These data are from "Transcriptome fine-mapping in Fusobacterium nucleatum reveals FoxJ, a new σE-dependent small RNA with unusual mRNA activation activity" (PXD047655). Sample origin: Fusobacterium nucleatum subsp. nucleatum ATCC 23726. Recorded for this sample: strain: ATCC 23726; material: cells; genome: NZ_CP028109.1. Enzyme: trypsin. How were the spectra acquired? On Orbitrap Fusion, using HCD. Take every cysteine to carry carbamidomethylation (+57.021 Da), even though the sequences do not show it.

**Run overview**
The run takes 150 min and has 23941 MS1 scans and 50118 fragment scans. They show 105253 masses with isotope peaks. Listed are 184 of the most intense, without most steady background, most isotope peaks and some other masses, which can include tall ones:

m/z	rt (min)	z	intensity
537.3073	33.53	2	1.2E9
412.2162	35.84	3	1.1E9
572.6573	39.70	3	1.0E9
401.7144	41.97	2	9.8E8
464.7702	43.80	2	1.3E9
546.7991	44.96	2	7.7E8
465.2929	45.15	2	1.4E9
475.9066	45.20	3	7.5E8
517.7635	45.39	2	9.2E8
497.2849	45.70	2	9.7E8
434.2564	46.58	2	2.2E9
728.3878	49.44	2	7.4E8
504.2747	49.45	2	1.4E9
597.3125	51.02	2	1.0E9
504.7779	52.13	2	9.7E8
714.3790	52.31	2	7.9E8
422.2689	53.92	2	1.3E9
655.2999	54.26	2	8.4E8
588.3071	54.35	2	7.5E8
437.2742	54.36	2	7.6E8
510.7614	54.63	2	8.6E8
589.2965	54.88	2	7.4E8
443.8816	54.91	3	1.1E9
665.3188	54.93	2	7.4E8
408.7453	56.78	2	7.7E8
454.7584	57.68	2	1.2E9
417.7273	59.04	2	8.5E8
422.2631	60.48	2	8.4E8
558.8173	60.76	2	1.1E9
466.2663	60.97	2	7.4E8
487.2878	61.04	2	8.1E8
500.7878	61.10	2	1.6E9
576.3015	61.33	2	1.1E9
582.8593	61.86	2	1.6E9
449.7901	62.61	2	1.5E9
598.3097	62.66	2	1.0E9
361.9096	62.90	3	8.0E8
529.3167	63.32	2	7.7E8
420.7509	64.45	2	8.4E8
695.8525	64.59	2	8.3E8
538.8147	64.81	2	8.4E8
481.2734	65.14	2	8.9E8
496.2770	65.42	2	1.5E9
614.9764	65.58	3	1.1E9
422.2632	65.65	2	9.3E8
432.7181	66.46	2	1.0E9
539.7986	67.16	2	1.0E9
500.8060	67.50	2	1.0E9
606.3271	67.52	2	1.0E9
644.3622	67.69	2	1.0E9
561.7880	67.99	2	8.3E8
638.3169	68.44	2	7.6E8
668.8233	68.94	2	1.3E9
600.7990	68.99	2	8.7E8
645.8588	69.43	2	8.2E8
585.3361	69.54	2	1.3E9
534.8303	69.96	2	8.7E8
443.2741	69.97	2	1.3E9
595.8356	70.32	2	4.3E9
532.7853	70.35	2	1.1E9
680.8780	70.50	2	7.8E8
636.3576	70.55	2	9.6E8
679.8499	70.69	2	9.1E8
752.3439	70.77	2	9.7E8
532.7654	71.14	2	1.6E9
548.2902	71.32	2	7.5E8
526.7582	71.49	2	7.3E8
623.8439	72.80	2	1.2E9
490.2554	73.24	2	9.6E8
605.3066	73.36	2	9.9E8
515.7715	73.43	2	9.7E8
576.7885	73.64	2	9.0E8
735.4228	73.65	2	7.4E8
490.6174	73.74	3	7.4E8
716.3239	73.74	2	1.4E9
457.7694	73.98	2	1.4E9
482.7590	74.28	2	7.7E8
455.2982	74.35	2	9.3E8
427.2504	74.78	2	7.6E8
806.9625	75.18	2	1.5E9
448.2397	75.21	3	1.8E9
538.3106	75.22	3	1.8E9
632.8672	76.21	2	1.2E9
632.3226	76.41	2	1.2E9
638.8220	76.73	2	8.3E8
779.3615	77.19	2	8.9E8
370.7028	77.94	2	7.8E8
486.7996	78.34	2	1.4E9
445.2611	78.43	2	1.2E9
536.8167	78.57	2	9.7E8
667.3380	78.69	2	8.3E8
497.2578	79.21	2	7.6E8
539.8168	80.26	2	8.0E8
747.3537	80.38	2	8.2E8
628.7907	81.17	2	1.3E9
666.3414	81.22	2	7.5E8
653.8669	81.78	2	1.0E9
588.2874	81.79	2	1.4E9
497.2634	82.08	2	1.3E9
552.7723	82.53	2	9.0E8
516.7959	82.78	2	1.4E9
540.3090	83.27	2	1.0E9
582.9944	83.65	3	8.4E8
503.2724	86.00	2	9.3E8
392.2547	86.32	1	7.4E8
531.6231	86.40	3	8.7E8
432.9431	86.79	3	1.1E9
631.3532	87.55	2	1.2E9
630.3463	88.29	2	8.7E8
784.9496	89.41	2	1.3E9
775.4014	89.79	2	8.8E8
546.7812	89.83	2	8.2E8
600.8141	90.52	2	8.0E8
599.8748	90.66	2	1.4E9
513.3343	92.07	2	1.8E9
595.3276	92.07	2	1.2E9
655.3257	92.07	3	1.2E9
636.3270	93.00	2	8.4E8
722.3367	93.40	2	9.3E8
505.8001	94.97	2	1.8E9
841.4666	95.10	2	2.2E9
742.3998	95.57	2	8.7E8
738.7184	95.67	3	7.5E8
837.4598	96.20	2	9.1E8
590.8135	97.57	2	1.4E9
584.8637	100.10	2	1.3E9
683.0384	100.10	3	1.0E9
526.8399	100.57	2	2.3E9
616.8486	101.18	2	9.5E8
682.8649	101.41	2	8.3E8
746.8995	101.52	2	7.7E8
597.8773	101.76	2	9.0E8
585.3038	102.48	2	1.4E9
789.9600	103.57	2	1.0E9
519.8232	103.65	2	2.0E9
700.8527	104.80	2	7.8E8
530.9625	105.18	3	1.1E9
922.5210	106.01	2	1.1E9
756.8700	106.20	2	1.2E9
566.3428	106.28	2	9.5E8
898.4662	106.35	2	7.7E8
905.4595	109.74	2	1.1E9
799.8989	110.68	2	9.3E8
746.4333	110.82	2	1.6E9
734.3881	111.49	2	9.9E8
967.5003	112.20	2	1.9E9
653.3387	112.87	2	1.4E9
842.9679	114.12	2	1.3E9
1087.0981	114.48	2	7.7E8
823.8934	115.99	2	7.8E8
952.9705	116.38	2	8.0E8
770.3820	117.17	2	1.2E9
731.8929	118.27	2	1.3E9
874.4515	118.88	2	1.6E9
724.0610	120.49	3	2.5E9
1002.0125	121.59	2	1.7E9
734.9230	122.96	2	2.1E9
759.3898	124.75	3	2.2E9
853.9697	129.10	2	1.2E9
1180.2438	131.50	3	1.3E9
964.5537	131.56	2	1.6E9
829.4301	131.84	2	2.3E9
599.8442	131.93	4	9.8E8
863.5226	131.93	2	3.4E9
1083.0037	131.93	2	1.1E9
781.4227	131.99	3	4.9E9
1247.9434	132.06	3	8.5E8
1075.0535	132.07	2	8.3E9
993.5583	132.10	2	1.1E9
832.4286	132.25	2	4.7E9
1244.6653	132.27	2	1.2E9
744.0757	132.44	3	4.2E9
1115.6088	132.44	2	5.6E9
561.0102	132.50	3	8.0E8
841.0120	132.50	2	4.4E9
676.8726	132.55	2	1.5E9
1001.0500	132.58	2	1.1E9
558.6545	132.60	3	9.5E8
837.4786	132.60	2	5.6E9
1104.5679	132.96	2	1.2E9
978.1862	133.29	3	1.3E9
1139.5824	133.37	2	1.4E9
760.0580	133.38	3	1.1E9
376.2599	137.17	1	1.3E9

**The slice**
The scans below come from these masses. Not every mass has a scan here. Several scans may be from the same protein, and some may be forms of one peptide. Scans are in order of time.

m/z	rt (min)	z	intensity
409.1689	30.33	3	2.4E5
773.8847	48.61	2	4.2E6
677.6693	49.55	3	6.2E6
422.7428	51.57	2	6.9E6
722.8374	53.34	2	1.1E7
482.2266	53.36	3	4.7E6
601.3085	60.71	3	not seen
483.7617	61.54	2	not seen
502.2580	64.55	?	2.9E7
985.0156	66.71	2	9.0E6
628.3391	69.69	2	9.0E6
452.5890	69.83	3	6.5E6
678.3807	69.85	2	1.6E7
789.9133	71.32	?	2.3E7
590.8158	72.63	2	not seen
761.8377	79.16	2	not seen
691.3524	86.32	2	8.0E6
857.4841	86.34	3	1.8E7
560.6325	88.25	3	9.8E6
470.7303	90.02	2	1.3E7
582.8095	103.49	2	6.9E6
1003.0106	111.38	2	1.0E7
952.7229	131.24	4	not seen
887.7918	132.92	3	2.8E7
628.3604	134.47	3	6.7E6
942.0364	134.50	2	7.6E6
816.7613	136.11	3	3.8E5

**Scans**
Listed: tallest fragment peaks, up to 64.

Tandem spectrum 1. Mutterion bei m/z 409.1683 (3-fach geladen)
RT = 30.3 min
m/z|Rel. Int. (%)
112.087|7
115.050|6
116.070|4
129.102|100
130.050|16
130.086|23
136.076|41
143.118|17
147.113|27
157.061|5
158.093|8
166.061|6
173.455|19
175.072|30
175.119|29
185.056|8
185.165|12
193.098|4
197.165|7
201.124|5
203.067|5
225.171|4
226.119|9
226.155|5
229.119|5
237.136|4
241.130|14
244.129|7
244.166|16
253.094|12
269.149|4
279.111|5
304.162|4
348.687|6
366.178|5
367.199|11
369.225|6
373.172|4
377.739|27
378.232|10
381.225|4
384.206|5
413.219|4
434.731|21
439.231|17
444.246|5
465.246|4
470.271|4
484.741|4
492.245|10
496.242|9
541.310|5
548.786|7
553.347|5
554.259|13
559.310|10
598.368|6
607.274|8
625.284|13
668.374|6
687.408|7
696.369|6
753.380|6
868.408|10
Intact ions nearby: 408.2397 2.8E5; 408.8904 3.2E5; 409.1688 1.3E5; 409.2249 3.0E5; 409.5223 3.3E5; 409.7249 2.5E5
Fragment matches: no ion series assigned
Sequence: unidentified

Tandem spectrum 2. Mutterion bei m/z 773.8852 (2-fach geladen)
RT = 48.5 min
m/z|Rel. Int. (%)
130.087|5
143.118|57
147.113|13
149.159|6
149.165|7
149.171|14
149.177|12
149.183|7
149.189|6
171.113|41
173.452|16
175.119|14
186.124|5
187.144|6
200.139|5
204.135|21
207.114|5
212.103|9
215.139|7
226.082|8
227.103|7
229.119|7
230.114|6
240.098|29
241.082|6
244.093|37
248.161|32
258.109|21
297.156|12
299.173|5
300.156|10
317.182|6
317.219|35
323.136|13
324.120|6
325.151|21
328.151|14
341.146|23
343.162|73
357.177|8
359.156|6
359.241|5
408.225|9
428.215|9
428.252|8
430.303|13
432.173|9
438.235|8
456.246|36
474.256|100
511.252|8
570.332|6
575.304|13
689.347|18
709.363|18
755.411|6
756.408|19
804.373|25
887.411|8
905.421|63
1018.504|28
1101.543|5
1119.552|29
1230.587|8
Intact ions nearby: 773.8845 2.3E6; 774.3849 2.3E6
Fragment matches:
y(1): 147.11
y(2): 248.16
y(4): 474.26
y(5): 575.30
y(6): 689.35
y(7): 804.37
y(8): 905.42
y(9): 1018.50
y(10): 1119.55
b(2): 171.11
b(3): 300.16
b(4): 428.22
y(1)-NH3: 130.09
y(4)-H2O: 456.25
y(8)-H2O: 887.41
y(10)-H2O: 1101.54
y(11)-NH3: 1230.59
b(5)-H2O: 511.25
a(2): 143.12
internal TI-CO: 187.14
internal QT-H2O: 212.10
internal TI: 215.14
internal PE: 227.10
internal VE: 229.12
internal QT: 230.11
internal EQ-H2O: 240.10
internal EQ: 258.11
internal TPE: 328.15
internal EQT-H2O: 341.15
internal VEQ: 357.18
internal EQT: 359.16
internal TDNT: 432.17
Sequence: AVEQTITDNTPETK
Reliability: almost certain, 99%

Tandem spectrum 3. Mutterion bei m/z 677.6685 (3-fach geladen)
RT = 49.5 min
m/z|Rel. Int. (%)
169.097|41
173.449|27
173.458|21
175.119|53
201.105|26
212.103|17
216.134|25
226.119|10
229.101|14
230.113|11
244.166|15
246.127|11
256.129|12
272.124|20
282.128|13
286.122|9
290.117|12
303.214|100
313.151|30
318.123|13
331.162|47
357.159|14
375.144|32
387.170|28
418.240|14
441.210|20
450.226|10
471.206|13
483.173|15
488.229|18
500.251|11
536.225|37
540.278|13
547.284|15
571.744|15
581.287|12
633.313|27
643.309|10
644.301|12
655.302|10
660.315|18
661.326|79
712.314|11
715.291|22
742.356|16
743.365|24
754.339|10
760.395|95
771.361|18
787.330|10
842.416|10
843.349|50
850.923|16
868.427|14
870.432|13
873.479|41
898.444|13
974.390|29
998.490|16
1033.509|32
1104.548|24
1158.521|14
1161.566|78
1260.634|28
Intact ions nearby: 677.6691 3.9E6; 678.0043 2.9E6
Fragment matches:
y(1): 175.12
y(2): 303.21
y(3): 418.24
y(4): 547.28
y(5): 661.33
y(6): 760.40
y(7): 873.48
y(8): 1033.51
y(9): 1104.55
y(10): 1161.57
y(10)++: 581.29
y(11): 1260.63
y(15)++: 850.92
b(2): 216.13
b(3): 331.16
b(6): 643.31
b(7): 771.36
b(8): 870.43
b(10): 998.49
b(11): 1158.52
y(5)-NH3: 644.30
y(6)-NH3: 743.37
y(15)-NH3++: 842.42
b(3)-H2O: 313.15
b(7)-NH3: 754.34
internal PN: 212.10
internal TQ: 230.11
internal PNTQ: 441.21
internal PNTQV: 540.28
Sequence: SKDPNTQVGACIVNEDKR
Reliability: almost certain, 99%

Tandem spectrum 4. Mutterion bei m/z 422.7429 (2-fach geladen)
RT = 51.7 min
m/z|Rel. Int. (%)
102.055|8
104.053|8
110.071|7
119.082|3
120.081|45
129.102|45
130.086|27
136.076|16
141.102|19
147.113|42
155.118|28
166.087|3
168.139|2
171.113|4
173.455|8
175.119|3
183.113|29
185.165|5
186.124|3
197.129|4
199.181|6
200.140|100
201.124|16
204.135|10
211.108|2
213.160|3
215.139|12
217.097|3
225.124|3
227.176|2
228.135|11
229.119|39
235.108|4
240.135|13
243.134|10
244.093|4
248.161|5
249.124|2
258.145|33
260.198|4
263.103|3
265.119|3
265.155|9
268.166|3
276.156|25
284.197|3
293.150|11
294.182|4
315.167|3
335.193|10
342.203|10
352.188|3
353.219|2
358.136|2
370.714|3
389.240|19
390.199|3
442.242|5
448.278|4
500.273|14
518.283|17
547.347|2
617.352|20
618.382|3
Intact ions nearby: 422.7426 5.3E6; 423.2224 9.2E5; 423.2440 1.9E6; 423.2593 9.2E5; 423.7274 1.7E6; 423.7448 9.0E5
Fragment matches:
y(1): 147.11
y(2): 276.16
y(3): 389.24
y(4): 518.28
y(5): 617.35
b(2): 228.14
y(1)-H2O: 129.10
y(1)-NH3: 130.09
y(2)-H2O: 258.15
y(4)-H2O: 500.27
b(2)-NH3: 211.11
a(2): 200.14
internal IV-CO: 185.17
internal VE-CO: 201.12
internal IV: 213.16
internal EI-CO: 215.14
internal EI-H2O: 225.12
internal VE: 229.12
internal EI: 243.13
internal IVE: 342.20
immonium E: 102.06
Sequence: NIVEIEK
Reliability: almost certain, 99%

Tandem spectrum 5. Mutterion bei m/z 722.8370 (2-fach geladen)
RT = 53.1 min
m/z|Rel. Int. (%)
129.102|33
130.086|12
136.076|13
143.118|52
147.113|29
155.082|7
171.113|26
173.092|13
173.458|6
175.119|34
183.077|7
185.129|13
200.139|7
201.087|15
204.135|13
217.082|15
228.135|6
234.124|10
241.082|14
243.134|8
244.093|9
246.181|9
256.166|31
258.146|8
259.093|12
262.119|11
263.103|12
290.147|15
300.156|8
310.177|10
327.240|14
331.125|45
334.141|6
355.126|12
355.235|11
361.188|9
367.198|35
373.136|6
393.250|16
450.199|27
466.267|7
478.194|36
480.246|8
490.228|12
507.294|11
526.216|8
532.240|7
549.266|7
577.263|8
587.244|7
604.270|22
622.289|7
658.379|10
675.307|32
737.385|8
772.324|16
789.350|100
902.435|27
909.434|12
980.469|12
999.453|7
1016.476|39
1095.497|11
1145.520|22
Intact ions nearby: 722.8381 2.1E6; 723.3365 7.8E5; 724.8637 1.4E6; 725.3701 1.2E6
Fragment matches:
y(1): 175.12
y(2): 290.15
y(4): 490.23
y(5): 604.27
y(6): 675.31
y(7): 789.35
y(8): 902.44
y(9): 1016.48
y(10): 1145.52
b(2): 171.11
b(3): 300.16
y(5)-NH3: 587.24
y(7)-NH3: 772.32
y(9)-NH3: 999.45
b(5)-NH3: 526.22
a(2): 143.12
internal EEN-H2O: 355.13
internal EEN: 373.14
Sequence: GLEENINANAEDR
Reliability: almost certain, 99%

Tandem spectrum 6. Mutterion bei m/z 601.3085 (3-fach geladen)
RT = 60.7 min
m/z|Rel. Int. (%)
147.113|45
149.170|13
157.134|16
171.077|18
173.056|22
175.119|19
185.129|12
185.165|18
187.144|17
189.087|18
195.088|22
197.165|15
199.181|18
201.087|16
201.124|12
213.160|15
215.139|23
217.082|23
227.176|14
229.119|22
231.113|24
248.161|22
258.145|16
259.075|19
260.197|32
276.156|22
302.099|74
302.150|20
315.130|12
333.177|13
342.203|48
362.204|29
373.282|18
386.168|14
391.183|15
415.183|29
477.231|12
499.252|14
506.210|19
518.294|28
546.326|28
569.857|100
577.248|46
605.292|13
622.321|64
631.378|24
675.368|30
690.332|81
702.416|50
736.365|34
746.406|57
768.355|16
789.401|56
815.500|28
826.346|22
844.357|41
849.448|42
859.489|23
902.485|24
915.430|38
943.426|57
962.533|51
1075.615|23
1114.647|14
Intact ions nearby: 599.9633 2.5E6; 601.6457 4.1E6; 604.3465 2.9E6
Fragment matches:
y(1): 147.11
y(2): 248.16
y(5): 546.33
y(6): 675.37
y(7): 746.41
y(8): 859.49
b(7): 844.36
b(8): 943.43
b(7)-H2O: 826.35
a(8): 915.43
Sequence: DNNNRETVIAEANITK
Reliability: highly likely, 90%

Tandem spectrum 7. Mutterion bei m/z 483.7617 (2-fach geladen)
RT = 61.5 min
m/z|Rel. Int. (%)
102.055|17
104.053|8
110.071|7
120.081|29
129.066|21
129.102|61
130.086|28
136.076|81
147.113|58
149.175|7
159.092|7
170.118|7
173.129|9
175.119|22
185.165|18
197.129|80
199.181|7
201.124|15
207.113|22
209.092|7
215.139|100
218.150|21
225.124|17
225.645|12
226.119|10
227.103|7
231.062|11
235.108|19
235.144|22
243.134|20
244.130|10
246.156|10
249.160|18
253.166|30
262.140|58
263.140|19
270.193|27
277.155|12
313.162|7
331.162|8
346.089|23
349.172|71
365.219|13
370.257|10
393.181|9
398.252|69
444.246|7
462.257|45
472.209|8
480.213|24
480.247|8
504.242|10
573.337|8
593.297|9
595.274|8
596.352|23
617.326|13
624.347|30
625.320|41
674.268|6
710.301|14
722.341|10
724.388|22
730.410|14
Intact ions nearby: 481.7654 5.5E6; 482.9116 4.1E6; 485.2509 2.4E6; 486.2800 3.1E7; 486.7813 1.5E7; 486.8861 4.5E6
Fragment matches:
y(1): 147.11
y(2): 262.14
y(3): 349.17
y(4): 462.26
y(5): 625.32
y(5)++: 313.16
y(6): 724.39
b(2): 243.13
y(1)-H2O: 129.10
y(1)-NH3: 130.09
y(2)-H2O: 244.13
y(3)-H2O: 331.16
y(4)-H2O: 444.25
b(2)-H2O: 225.12
a(1): 102.06
a(2): 215.14
internal LS-CO: 173.13
internal LS: 201.12
internal VY-CO: 235.14
internal YL-CO: 249.16
internal VY: 263.14
internal YL: 277.16
immonium Y: 136.08
Sequence: EIVYLSDK
Reliability: almost certain, 99%
Probably co-isolated: LRQPELNDDFAK, charge 3, m/z 482.58; its peaks: y(2) 218.15, b(2) 270.19, y(3) 365.22, b(3) 398.25, y(4) 480.25, y(5) 595.27, b(5) 624.35

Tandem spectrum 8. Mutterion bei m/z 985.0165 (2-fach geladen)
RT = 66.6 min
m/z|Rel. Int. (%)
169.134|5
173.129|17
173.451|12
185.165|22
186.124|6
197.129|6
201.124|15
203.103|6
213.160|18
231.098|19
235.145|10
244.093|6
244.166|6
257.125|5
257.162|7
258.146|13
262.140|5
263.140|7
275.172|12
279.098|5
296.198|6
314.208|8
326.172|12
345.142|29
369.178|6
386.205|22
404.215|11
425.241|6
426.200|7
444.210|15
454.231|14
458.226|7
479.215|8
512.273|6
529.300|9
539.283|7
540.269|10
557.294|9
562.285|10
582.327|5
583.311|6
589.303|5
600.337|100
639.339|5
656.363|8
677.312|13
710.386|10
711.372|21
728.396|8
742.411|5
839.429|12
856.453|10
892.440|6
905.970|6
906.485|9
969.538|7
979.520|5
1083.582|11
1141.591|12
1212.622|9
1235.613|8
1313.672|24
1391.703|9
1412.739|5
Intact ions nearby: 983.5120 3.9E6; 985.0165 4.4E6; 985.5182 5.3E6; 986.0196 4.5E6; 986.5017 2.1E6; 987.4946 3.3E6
Fragment matches:
y(2): 275.17
y(3): 404.22
y(5): 600.34
y(6): 728.40
y(7): 856.45
y(8): 969.54
y(9): 1083.58
y(10): 1212.62
y(11): 1313.67
y(12): 1412.74
b(2): 213.16
b(3): 314.21
b(5): 557.29
b(6): 656.36
y(2)-H2O: 257.16
y(2)-NH3: 258.15
y(3)-H2O: 386.21
y(5)-H2O: 582.33
y(5)-NH3: 583.31
y(6)-H2O: 710.39
y(6)-NH3: 711.37
y(7)-NH3: 839.43
b(3)-H2O: 296.20
b(4)-H2O: 425.24
b(5)-H2O: 539.28
b(5)-NH3: 540.27
b(6)-NH3: 639.34
a(2): 185.17
a(5): 529.30
internal PV-CO: 169.13
internal VT-CO: 173.13
internal PV: 197.13
internal VT: 201.12
internal TE-CO: 203.10
internal TE: 231.10
internal EN: 244.09
internal QQ: 257.13
internal PVE: 326.17
internal TEN: 345.14
internal VTEN: 444.21
internal QPVE: 454.23
internal TENI: 458.23
Sequence: LVTENVTENIQQPVEQK
Reliability: almost certain, 99%

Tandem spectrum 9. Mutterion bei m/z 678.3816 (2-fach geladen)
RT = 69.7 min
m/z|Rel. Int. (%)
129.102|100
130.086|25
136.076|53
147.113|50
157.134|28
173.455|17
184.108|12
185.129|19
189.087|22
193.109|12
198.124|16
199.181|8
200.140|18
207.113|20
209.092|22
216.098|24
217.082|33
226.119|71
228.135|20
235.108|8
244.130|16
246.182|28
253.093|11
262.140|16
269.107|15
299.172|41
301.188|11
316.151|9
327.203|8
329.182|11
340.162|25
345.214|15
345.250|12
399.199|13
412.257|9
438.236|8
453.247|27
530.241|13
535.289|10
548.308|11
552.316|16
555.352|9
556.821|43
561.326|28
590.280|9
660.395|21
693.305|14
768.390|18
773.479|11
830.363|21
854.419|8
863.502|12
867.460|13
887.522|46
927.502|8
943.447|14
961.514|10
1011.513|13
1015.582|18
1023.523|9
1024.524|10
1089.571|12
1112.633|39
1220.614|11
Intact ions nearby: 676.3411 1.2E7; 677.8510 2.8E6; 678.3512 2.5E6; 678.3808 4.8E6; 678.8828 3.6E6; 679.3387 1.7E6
Fragment matches:
y(1): 147.11
y(2): 246.18
y(3): 345.25
y(5): 561.33
y(6): 660.40
y(7): 773.48
y(8): 887.52
y(9): 1015.58
y(10): 1112.63
y(10)++: 556.82
b(2): 244.13
b(9): 1011.51
y(1)-H2O: 129.10
y(1)-NH3: 130.09
y(10)-NH3++: 548.31
b(2)-H2O: 226.12
internal VSE: 316.15
internal NLV: 327.20
internal PQN: 340.16
internal PQNL: 453.25
internal PQNLV: 552.32
Sequence: DKPQNLVSEVVK
Reliability: almost certain, 99%
Probably co-isolated: ALNIIHYMHDK, charge 2, m/z 677.85; its peaks: b(2) 185.13, y(2) 262.14, b(3) 299.17, y(3) 399.20, b(4) 412.26, y(4) 530.24, y(5) 693.31, y(6) 830.36, y(7) 943.45

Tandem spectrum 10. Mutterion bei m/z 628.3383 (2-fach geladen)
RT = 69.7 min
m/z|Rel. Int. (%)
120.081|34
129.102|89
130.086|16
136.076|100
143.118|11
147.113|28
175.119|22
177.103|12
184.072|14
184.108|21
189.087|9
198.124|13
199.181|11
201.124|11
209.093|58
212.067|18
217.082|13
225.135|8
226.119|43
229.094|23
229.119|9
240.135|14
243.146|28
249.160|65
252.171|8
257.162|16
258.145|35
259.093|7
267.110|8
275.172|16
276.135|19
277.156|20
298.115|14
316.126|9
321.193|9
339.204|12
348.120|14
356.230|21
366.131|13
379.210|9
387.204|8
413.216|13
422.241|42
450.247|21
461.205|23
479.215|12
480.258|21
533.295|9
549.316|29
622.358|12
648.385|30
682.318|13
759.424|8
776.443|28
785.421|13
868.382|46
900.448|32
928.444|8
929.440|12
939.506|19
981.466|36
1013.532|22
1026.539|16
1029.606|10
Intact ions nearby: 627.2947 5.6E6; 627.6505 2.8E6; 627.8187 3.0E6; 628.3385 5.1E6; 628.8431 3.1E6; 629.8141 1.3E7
Fragment matches:
y(1): 147.11
y(2): 275.17
y(3): 422.24
y(5): 622.36
y(6): 785.42
y(7): 900.45
y(8): 1013.53
b(2): 243.15
b(3): 356.23
y(1)-H2O: 129.10
y(1)-NH3: 130.09
y(2)-H2O: 257.16
y(2)-NH3: 258.15
b(2)-H2O: 225.14
b(2)-NH3: 226.12
b(3)-NH3: 339.20
internal DYS-H2O: 348.12
internal DYS: 366.13
internal IDYS: 479.22
immonium F: 120.08
immonium Y: 136.08
Sequence: NKIDYSIFQK
Reliability: almost certain, 99%
Probably co-isolated: IYIGESDTGFR, charge 2, m/z 629.31; its peaks: y(1) 175.12, b(2) 277.16, y(3) 379.21, y(4) 480.26, y(6) 682.32, y(8) 868.38, y(9) 981.47

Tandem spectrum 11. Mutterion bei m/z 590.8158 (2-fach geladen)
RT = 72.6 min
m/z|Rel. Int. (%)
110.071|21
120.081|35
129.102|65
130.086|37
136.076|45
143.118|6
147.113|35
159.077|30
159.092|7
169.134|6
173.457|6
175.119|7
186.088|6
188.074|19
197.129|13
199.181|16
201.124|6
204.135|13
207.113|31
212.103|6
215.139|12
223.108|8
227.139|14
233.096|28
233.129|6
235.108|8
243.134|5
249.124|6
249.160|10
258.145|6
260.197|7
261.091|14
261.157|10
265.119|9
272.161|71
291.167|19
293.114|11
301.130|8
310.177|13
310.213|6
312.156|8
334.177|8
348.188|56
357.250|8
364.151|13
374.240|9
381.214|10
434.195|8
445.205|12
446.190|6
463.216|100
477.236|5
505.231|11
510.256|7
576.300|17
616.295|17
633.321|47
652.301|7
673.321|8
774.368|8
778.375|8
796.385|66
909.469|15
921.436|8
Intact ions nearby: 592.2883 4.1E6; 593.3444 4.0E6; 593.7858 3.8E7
Fragment matches:
y(1): 147.11
y(2): 204.14
y(3): 291.17
y(4): 348.19
y(5): 463.22
y(6): 576.30
y(7): 633.32
y(8): 796.39
y(9): 909.47
b(2): 159.08
b(3): 272.16
y(1)-H2O: 129.10
y(1)-NH3: 130.09
y(5)-H2O: 445.21
y(5)-NH3: 446.19
y(7)-NH3: 616.30
y(8)-H2O: 778.38
internal IYG: 334.18
immonium Y: 136.08
Sequence: TGLIYGIN(+0.98)GSGK
Reliability: almost certain, 99%

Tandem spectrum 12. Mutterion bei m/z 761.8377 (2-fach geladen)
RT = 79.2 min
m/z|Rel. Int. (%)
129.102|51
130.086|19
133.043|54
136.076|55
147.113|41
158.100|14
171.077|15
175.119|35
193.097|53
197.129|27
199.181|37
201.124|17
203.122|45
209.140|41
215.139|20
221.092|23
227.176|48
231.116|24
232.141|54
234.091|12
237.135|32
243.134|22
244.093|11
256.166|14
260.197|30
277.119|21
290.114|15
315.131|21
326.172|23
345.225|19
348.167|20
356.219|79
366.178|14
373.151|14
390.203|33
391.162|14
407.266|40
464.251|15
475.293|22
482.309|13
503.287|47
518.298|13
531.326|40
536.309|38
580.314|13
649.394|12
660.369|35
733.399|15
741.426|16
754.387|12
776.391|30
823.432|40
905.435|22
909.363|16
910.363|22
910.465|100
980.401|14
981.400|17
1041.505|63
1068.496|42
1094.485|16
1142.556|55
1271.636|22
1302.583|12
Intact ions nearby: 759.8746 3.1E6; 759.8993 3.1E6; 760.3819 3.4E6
Fragment matches:
y(1): 175.12
y(2): 232.14
y(3): 345.23
y(5): 531.33
y(6): 660.37
y(7): 823.43
y(8): 910.47
y(9): 1041.51
y(10): 1142.56
y(11): 1302.58
b(2): 221.09
a(2): 193.10
immonium C(cam): 133.04
immonium Y: 136.08
Sequence: GYCTMSYESVIGR
Reliability: almost certain, 99%

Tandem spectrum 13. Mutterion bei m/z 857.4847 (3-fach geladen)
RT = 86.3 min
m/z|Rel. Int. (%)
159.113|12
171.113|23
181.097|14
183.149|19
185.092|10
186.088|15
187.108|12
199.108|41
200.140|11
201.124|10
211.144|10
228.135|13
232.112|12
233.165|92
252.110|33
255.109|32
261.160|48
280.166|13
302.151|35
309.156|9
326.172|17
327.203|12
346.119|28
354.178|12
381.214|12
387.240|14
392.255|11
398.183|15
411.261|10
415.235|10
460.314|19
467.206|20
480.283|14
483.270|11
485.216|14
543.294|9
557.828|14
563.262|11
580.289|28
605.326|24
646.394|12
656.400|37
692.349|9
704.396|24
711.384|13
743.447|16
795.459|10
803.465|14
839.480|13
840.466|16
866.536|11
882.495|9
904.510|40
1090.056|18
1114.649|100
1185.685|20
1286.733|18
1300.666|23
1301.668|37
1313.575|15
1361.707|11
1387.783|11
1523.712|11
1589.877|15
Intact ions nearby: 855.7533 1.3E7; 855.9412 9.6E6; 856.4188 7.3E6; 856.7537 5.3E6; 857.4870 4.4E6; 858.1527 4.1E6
Fragment matches:
y(5): 605.33
y(6): 704.40
y(7): 803.47
y(8): 904.51
y(10): 1114.65
y(10)++: 557.83
y(11): 1185.69
y(12): 1286.73
y(13): 1387.78
y(15): 1589.88
b(2): 187.11
b(9): 882.50
a(2): 159.11
internal PITV: 411.26
Sequence: VSPTPTVTVVTTTTAPITVVTDNKK
Reliability: highly likely, 90%

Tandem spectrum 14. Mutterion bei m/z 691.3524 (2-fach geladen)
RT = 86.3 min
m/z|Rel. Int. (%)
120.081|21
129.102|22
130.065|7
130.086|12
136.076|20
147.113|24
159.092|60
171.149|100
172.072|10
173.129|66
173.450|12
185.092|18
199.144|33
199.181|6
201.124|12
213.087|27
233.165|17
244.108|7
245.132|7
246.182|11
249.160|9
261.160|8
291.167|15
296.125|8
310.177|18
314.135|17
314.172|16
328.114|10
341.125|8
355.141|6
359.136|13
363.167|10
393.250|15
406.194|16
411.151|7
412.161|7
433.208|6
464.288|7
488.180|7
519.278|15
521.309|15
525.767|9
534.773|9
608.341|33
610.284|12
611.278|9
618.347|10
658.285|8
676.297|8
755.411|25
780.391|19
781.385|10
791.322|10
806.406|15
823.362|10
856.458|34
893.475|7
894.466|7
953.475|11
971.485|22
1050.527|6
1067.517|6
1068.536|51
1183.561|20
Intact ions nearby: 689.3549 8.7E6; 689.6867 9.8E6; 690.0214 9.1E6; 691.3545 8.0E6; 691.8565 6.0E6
Fragment matches:
y(1): 147.11
y(2): 246.18
y(3): 393.25
y(4): 464.29
y(5): 521.31
y(6): 608.34
y(7): 755.41
y(8): 856.46
y(9): 971.49
y(10): 1068.54
y(10)++: 534.77
y(11): 1183.56
b(2): 199.14
b(3): 314.17
y(1)-H2O: 129.10
y(1)-NH3: 130.09
y(9)-H2O: 953.48
y(10)-H2O: 1050.53
y(10)-H2O++: 525.77
a(2): 171.15
internal DP-CO: 185.09
internal DP: 213.09
internal PDT-H2O: 296.13
internal PDT: 314.14
internal DPD: 328.11
internal FSGA: 363.17
immonium F: 120.08
Sequence: VVDPDTFSGAFVK
Reliability: almost certain, 99%
Probably co-isolated: SINGGFGMVLDGSK, charge 2, m/z 691.34; its peaks: b(2) 201.12, y(3) 291.17, y(4) 406.19, y(5) 519.28, y(6) 618.35, y(8) 806.41, y(11) 1067.52

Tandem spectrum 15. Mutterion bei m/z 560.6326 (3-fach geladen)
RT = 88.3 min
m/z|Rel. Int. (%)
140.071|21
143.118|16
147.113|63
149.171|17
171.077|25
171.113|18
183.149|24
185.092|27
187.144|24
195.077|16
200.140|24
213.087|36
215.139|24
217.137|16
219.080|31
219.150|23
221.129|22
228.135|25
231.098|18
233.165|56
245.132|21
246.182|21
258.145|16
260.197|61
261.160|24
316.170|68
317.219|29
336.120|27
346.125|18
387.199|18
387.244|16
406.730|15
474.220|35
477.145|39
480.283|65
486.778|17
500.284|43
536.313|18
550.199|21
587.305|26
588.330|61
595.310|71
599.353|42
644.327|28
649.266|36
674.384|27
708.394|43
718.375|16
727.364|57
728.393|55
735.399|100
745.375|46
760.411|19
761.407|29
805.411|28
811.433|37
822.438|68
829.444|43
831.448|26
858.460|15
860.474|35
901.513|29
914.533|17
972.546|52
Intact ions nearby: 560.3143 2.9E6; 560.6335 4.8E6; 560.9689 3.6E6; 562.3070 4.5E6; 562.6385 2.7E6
Fragment matches: no ion series assigned
Sequence: unknown
Several fragments fit a peptide of similar m/z: RTEIVETIFGMRPK, charge 3, m/z 559.64; its peaks: y(1) 147.11, b(3) 387.20, b(4) 500.28, y(5) 588.33, b(5) 599.35, b(6) 728.39, y(6) 735.40, b(7) 829.44

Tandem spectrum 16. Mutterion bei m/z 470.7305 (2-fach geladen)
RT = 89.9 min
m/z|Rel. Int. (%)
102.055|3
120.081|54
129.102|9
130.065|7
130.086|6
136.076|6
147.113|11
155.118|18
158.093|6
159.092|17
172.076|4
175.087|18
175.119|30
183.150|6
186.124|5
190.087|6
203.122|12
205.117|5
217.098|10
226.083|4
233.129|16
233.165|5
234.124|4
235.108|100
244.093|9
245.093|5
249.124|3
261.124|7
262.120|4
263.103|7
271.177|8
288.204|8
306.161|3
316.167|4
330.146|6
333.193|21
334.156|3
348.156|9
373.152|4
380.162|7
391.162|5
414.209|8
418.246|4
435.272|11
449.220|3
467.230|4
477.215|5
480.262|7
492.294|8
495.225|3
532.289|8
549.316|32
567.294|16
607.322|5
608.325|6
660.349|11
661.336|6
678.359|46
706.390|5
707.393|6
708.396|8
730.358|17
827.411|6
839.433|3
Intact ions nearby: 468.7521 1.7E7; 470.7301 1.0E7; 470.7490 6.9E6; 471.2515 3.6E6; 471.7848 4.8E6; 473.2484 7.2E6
Fragment matches:
y(1): 175.12
y(2): 288.20
y(3): 435.27
y(4): 549.32
y(5): 678.36
b(2): 263.10
y(1)-NH3: 158.09
y(2)-NH3: 271.18
y(3)-NH3: 418.25
y(4)-NH3: 532.29
y(5)-H2O: 660.35
y(5)-NH3: 661.34
b(2)-H2O: 245.09
a(2): 235.11
internal EN-H2O: 226.08
internal NF-CO: 234.12
internal EN: 244.09
internal NF: 262.12
internal FEN-H2O: 373.15
internal FEN: 391.16
immonium E: 102.06
immonium F: 120.08
Sequence: DFENFLR
Reliability: almost certain, 99%

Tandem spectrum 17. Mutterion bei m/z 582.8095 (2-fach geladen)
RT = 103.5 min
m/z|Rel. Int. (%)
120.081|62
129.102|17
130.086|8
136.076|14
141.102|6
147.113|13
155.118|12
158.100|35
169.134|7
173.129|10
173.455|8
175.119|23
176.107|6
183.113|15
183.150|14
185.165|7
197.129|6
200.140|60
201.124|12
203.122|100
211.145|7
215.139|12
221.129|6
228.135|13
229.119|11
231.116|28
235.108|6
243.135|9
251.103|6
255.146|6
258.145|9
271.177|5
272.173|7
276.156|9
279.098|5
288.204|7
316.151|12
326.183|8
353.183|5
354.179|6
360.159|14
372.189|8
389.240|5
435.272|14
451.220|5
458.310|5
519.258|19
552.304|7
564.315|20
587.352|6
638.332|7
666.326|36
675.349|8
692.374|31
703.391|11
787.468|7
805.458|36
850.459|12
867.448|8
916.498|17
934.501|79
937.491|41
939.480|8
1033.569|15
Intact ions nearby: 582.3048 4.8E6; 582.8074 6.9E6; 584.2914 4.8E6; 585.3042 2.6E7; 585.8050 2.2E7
Fragment matches:
y(1): 175.12
y(2): 288.20
y(3): 435.27
y(4): 564.32
y(5): 692.37
y(6): 805.46
y(7): 934.50
y(8): 1033.57
b(2): 231.12
b(3): 360.16
y(2)-NH3: 271.18
y(5)-NH3: 675.35
y(7)-H2O: 916.50
a(2): 203.12
internal VE-CO: 201.12
internal EL-CO: 215.14
internal VE: 229.12
internal EL: 243.14
immonium F: 120.08
Sequence: MVELQEFLR
Reliability: almost certain, 99%
Probably co-isolated: KGADFFPLTVDYIEK, charge 3, m/z 581.64; its peaks: y(1) 147.11, y(2) 276.16, b(4) 372.19, y(3) 389.24, b(5) 519.26, y(4) 552.30, b(6) 666.33, y(7) 867.45

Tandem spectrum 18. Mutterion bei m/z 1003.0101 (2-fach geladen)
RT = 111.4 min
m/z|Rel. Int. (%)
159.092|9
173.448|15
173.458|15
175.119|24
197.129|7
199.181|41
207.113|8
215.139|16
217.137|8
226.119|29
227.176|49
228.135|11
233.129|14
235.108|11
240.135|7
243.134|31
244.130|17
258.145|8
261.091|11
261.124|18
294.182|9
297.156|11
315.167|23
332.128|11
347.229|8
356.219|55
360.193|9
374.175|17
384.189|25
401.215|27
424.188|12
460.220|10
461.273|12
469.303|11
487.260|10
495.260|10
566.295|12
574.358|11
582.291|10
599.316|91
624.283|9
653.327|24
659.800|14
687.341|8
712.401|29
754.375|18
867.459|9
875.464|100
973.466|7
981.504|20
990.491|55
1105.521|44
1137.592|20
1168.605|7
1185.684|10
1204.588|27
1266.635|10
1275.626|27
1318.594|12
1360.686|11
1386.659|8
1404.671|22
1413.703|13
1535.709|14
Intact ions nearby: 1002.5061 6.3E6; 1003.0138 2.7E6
Fragment matches:
y(2): 294.18
y(5): 566.30
y(6): 653.33
y(7): 754.38
y(8): 867.46
y(9): 981.50
y(11): 1137.59
y(12): 1266.64
y(13): 1413.70
b(3): 244.13
b(4): 315.17
b(3)-H2O: 226.12
b(4)-H2O: 297.16
b(5)-H2O: 460.22
Sequence: GSVAYLFEGVNLTSGTNFK isolated at M+1
Reliability: highly likely, 90%

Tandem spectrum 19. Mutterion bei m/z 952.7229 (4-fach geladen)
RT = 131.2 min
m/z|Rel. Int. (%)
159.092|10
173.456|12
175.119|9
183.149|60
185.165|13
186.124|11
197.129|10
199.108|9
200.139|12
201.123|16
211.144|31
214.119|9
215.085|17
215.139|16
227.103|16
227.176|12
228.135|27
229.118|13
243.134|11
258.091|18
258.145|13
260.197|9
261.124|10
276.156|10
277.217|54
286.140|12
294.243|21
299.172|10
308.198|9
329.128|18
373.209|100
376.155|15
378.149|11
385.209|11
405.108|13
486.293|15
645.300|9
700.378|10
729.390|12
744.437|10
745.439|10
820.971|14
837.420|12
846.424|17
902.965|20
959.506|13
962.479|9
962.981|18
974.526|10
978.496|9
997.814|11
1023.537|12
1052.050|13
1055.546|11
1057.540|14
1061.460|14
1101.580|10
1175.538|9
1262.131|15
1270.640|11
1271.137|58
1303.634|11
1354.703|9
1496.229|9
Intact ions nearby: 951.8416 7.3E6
Fragment matches:
y(9): 978.50
y(27)++: 1496.23
y(27)+++: 997.81
b(10): 1101.58
y(2)-H2O: 186.12
y(5)-NH3++: 258.15
b(2)-H2O: 215.09
b(3)-H2O: 378.15
Sequence: MTYPLPIPSTIIGALHNICGYTDYHSMDISIQGK isolated at M+1
Reliability: less likely, 35%
Also possible: MTYPLPIPSTVIGALHNICGYTEYHSMDISIQGK isolated at M+1, less likely, 25%; IEGSDKVPVDPATYGQFYGGDSYIILYNYRHGGR, less likely, 5%
Another sequence also explains some of the peaks.

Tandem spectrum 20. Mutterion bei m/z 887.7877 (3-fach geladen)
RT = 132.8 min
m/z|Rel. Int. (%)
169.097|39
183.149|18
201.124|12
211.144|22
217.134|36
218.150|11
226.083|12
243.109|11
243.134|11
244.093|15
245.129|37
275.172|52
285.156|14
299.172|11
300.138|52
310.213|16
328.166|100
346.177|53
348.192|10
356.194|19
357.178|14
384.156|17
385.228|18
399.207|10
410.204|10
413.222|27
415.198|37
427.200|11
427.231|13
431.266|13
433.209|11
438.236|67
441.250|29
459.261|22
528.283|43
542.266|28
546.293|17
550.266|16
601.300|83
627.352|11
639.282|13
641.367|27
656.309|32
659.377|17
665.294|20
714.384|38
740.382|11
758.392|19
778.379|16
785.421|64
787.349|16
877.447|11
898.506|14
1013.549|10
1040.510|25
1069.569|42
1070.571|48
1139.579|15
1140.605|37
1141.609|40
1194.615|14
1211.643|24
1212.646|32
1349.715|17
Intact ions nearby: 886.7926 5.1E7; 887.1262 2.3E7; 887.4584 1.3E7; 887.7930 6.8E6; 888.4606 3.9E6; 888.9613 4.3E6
Fragment matches: no ion series assigned
Sequence: no confident match

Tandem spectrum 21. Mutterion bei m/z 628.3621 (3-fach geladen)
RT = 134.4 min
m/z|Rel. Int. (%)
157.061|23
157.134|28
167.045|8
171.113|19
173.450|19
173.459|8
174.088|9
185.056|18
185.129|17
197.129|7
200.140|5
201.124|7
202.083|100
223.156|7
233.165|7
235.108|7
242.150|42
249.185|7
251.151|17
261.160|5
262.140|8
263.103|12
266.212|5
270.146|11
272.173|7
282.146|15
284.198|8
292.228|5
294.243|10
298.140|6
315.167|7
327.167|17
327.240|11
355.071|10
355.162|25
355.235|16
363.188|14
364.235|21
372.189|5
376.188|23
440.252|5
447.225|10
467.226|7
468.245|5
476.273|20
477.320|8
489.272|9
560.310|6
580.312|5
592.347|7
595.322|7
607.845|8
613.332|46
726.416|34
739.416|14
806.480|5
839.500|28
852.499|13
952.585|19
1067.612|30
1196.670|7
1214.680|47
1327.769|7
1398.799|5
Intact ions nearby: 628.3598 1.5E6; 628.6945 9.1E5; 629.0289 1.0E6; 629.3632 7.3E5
Fragment matches:
y(2): 262.14
y(3): 363.19
y(4): 476.27
y(5): 613.33
y(6): 726.42
y(7): 839.50
y(8): 952.59
y(9): 1067.61
y(10): 1214.68
y(10)++: 607.85
y(11): 1327.77
y(12): 1398.80
b(2): 202.08
b(3): 315.17
b(4): 372.19
y(5)-H2O: 595.32
y(10)-H2O: 1196.67
b(2)-NH3: 185.06
b(3)-NH3: 298.14
b(4)-NH3: 355.16
b(5)-NH3: 468.25
a(2): 174.09
internal LA-CO: 157.13
internal LG: 171.11
internal LA: 185.13
internal LH-CO: 223.16
internal IF-CO: 233.17
internal FD-CO: 235.11
internal GLA: 242.15
internal LH: 251.15
internal IF: 261.16
internal FD: 263.10
internal LGL: 284.20
internal LGLA: 355.24
internal ILH: 364.24
internal IFD: 376.19
internal AIFD: 447.23
internal HLTD: 467.23
internal IILH: 477.32
internal IFDI: 489.27
Sequence: SNLGLAIFDIILHLTDK
Reliability: almost certain, 98%

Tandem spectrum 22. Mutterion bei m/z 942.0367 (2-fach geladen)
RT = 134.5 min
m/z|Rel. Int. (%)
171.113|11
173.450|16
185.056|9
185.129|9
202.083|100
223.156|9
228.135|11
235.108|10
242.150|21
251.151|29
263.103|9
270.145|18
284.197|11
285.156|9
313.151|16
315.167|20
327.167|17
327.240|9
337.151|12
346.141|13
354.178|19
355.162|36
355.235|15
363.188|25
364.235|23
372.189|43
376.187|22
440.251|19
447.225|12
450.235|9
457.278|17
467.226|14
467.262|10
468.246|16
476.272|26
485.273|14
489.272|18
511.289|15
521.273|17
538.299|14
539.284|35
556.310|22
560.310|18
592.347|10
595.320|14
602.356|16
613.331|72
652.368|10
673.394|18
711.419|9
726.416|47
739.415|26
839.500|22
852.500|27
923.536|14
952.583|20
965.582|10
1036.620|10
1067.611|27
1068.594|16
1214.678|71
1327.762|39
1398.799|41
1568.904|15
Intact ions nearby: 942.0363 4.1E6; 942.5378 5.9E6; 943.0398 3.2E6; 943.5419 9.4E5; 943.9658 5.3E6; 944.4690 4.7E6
Same neutral mass as scan 21, in a different charge state and at about the same time. Shared peaks include that scan's y(5), y(6), y(7), y(8), y(9), y(10), y(11) and y(12).
Fragment matches:
y(3): 363.19
y(4): 476.27
y(5): 613.33
y(6): 726.42
y(7): 839.50
y(8): 952.58
y(9): 1067.61
y(10): 1214.68
y(11): 1327.76
y(12): 1398.80
y(14): 1568.90
b(2): 202.08
b(3): 315.17
b(4): 372.19
b(5): 485.27
b(6): 556.31
y(5)-H2O: 595.32
b(2)-NH3: 185.06
b(4)-H2O: 354.18
b(4)-NH3: 355.16
b(5)-H2O: 467.26
b(5)-NH3: 468.25
b(6)-H2O: 538.30
b(6)-NH3: 539.28
b(7)-NH3: 652.37
a(5): 457.28
internal LG: 171.11
internal LA: 185.13
internal LH-CO: 223.16
internal NL: 228.14
internal FD-CO: 235.11
internal GLA: 242.15
internal LH: 251.15
internal FD: 263.10
internal LGL: 284.20
internal NLG: 285.16
internal LGLA: 355.24
internal ILH: 364.24
internal IFD: 376.19
internal AIFD: 447.23
internal HLTD: 467.23
internal IFDI: 489.27
Sequence: SNLGLAIFDIILHLTDK
Reliability: highly likely, 90%
Also possible: SNLGLAIFDIILHLSEK, less likely, 5%
Another sequence also explains some of the peaks.

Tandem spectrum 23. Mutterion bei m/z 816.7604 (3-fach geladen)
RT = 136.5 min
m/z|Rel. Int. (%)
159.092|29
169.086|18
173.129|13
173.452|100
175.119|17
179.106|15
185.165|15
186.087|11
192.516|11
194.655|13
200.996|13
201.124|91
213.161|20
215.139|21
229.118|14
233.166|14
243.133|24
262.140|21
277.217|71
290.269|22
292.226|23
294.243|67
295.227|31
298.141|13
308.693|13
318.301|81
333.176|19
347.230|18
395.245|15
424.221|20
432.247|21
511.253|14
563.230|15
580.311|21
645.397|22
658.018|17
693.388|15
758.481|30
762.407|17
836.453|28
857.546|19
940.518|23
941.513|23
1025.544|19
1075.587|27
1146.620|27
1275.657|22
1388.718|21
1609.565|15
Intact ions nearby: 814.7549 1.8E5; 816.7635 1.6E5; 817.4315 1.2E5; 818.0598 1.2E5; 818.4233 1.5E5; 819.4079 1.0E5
Fragment matches: no ion series assigned
Sequence: not identified

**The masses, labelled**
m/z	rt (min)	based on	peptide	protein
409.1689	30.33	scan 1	no label	-
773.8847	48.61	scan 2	AVEQTITDNTPETK	L,D-transpeptidase catalytic domain protein (D5RBJ0)
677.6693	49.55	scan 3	SKDPNTQVGACIVNEDKR	dctD
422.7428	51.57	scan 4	NIVEIEK	L,D-transpeptidase catalytic domain protein (D5RBJ0)
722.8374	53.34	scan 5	GLEENINANAEDR	L,D-transpeptidase catalytic domain protein (D5RBJ0)
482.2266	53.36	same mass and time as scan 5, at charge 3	GLEENINANAEDR	L,D-transpeptidase catalytic domain protein (D5RBJ0)
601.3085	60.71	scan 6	DNNNRETVIAEANITK	L,D-transpeptidase catalytic domain protein (D5RBJ0)
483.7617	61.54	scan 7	EIVYLSDK	dctD
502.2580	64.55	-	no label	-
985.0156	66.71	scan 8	LVTENVTENIQQPVEQK	L,D-transpeptidase catalytic domain protein (D5RBJ0)
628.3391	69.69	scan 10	NKIDYSIFQK	L,D-transpeptidase catalytic domain protein (D5RBJ0)
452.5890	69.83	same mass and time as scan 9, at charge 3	DKPQNLVSEVVK	Putative phage tail component domain protein (D5RDQ1)
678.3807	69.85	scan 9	DKPQNLVSEVVK	Putative phage tail component domain protein (D5RDQ1)
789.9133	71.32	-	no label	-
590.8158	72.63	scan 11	TGLIYGIN(+0.98)GSGK	Putative phage tail component domain protein (D5RDQ1)
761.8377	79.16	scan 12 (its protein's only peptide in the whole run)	GYCTMSYESVIGR	MFS transporter (D5RAC3) (rests on one peptide)
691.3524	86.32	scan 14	VVDPDTFSGAFVK	cas5
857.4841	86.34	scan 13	VSPTPTVTVVTTTTAPITVVTDNKK	L,D-transpeptidase catalytic domain protein (D5RBJ0)
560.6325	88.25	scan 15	no label	-
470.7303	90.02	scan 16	DFENFLR	Putative phage tail component domain protein (D5RDQ1)
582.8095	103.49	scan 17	MVELQEFLR	cas5
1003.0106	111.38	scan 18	GSVAYLFEGVNLTSGTNFK isolated at M+1	-
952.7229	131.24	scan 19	MTYPLPIPSTIIGALHNICGYTDYHSMDISIQGK isolated at M+1 (only a guess)	-
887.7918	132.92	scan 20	no label	-
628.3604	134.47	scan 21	SNLGLAIFDIILHLTDK	Putative phage tail component domain protein (D5RDQ1)
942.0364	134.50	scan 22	SNLGLAIFDIILHLTDK	Putative phage tail component domain protein (D5RDQ1)
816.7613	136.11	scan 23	no label	-

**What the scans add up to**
- Scans 2, 4, 5, 6, 8, 10 and 13: 7 peptides of L,D-transpeptidase catalytic domain protein (HMPREF0397_0575, D5RBJ0). These scans cover residues 23-39, 58-67, 159-171, 248-254, 261-301 and 361-374 of its 414 residues.
- Scans 3 and 7: 2 peptides of Cytidine and deoxycytidylate deaminase zinc-binding region (dctD, D5REX4). These scans cover residues 36-53 and 128-135 of its 174 residues.
- Scans 9, 11, 16, 21 and 22: 4 peptides of Putative phage tail component domain protein (HMPREF0397_1336, D5RDQ1). These scans cover residues 41-69, 109-120 and 223-229 of its 370 residues.
- Scans 14 and 17: 2 peptides of CRISPR-associated protein Cas5 (cas5, D5RD28). These scans cover residues 86-98 and 265-273 of its 366 residues.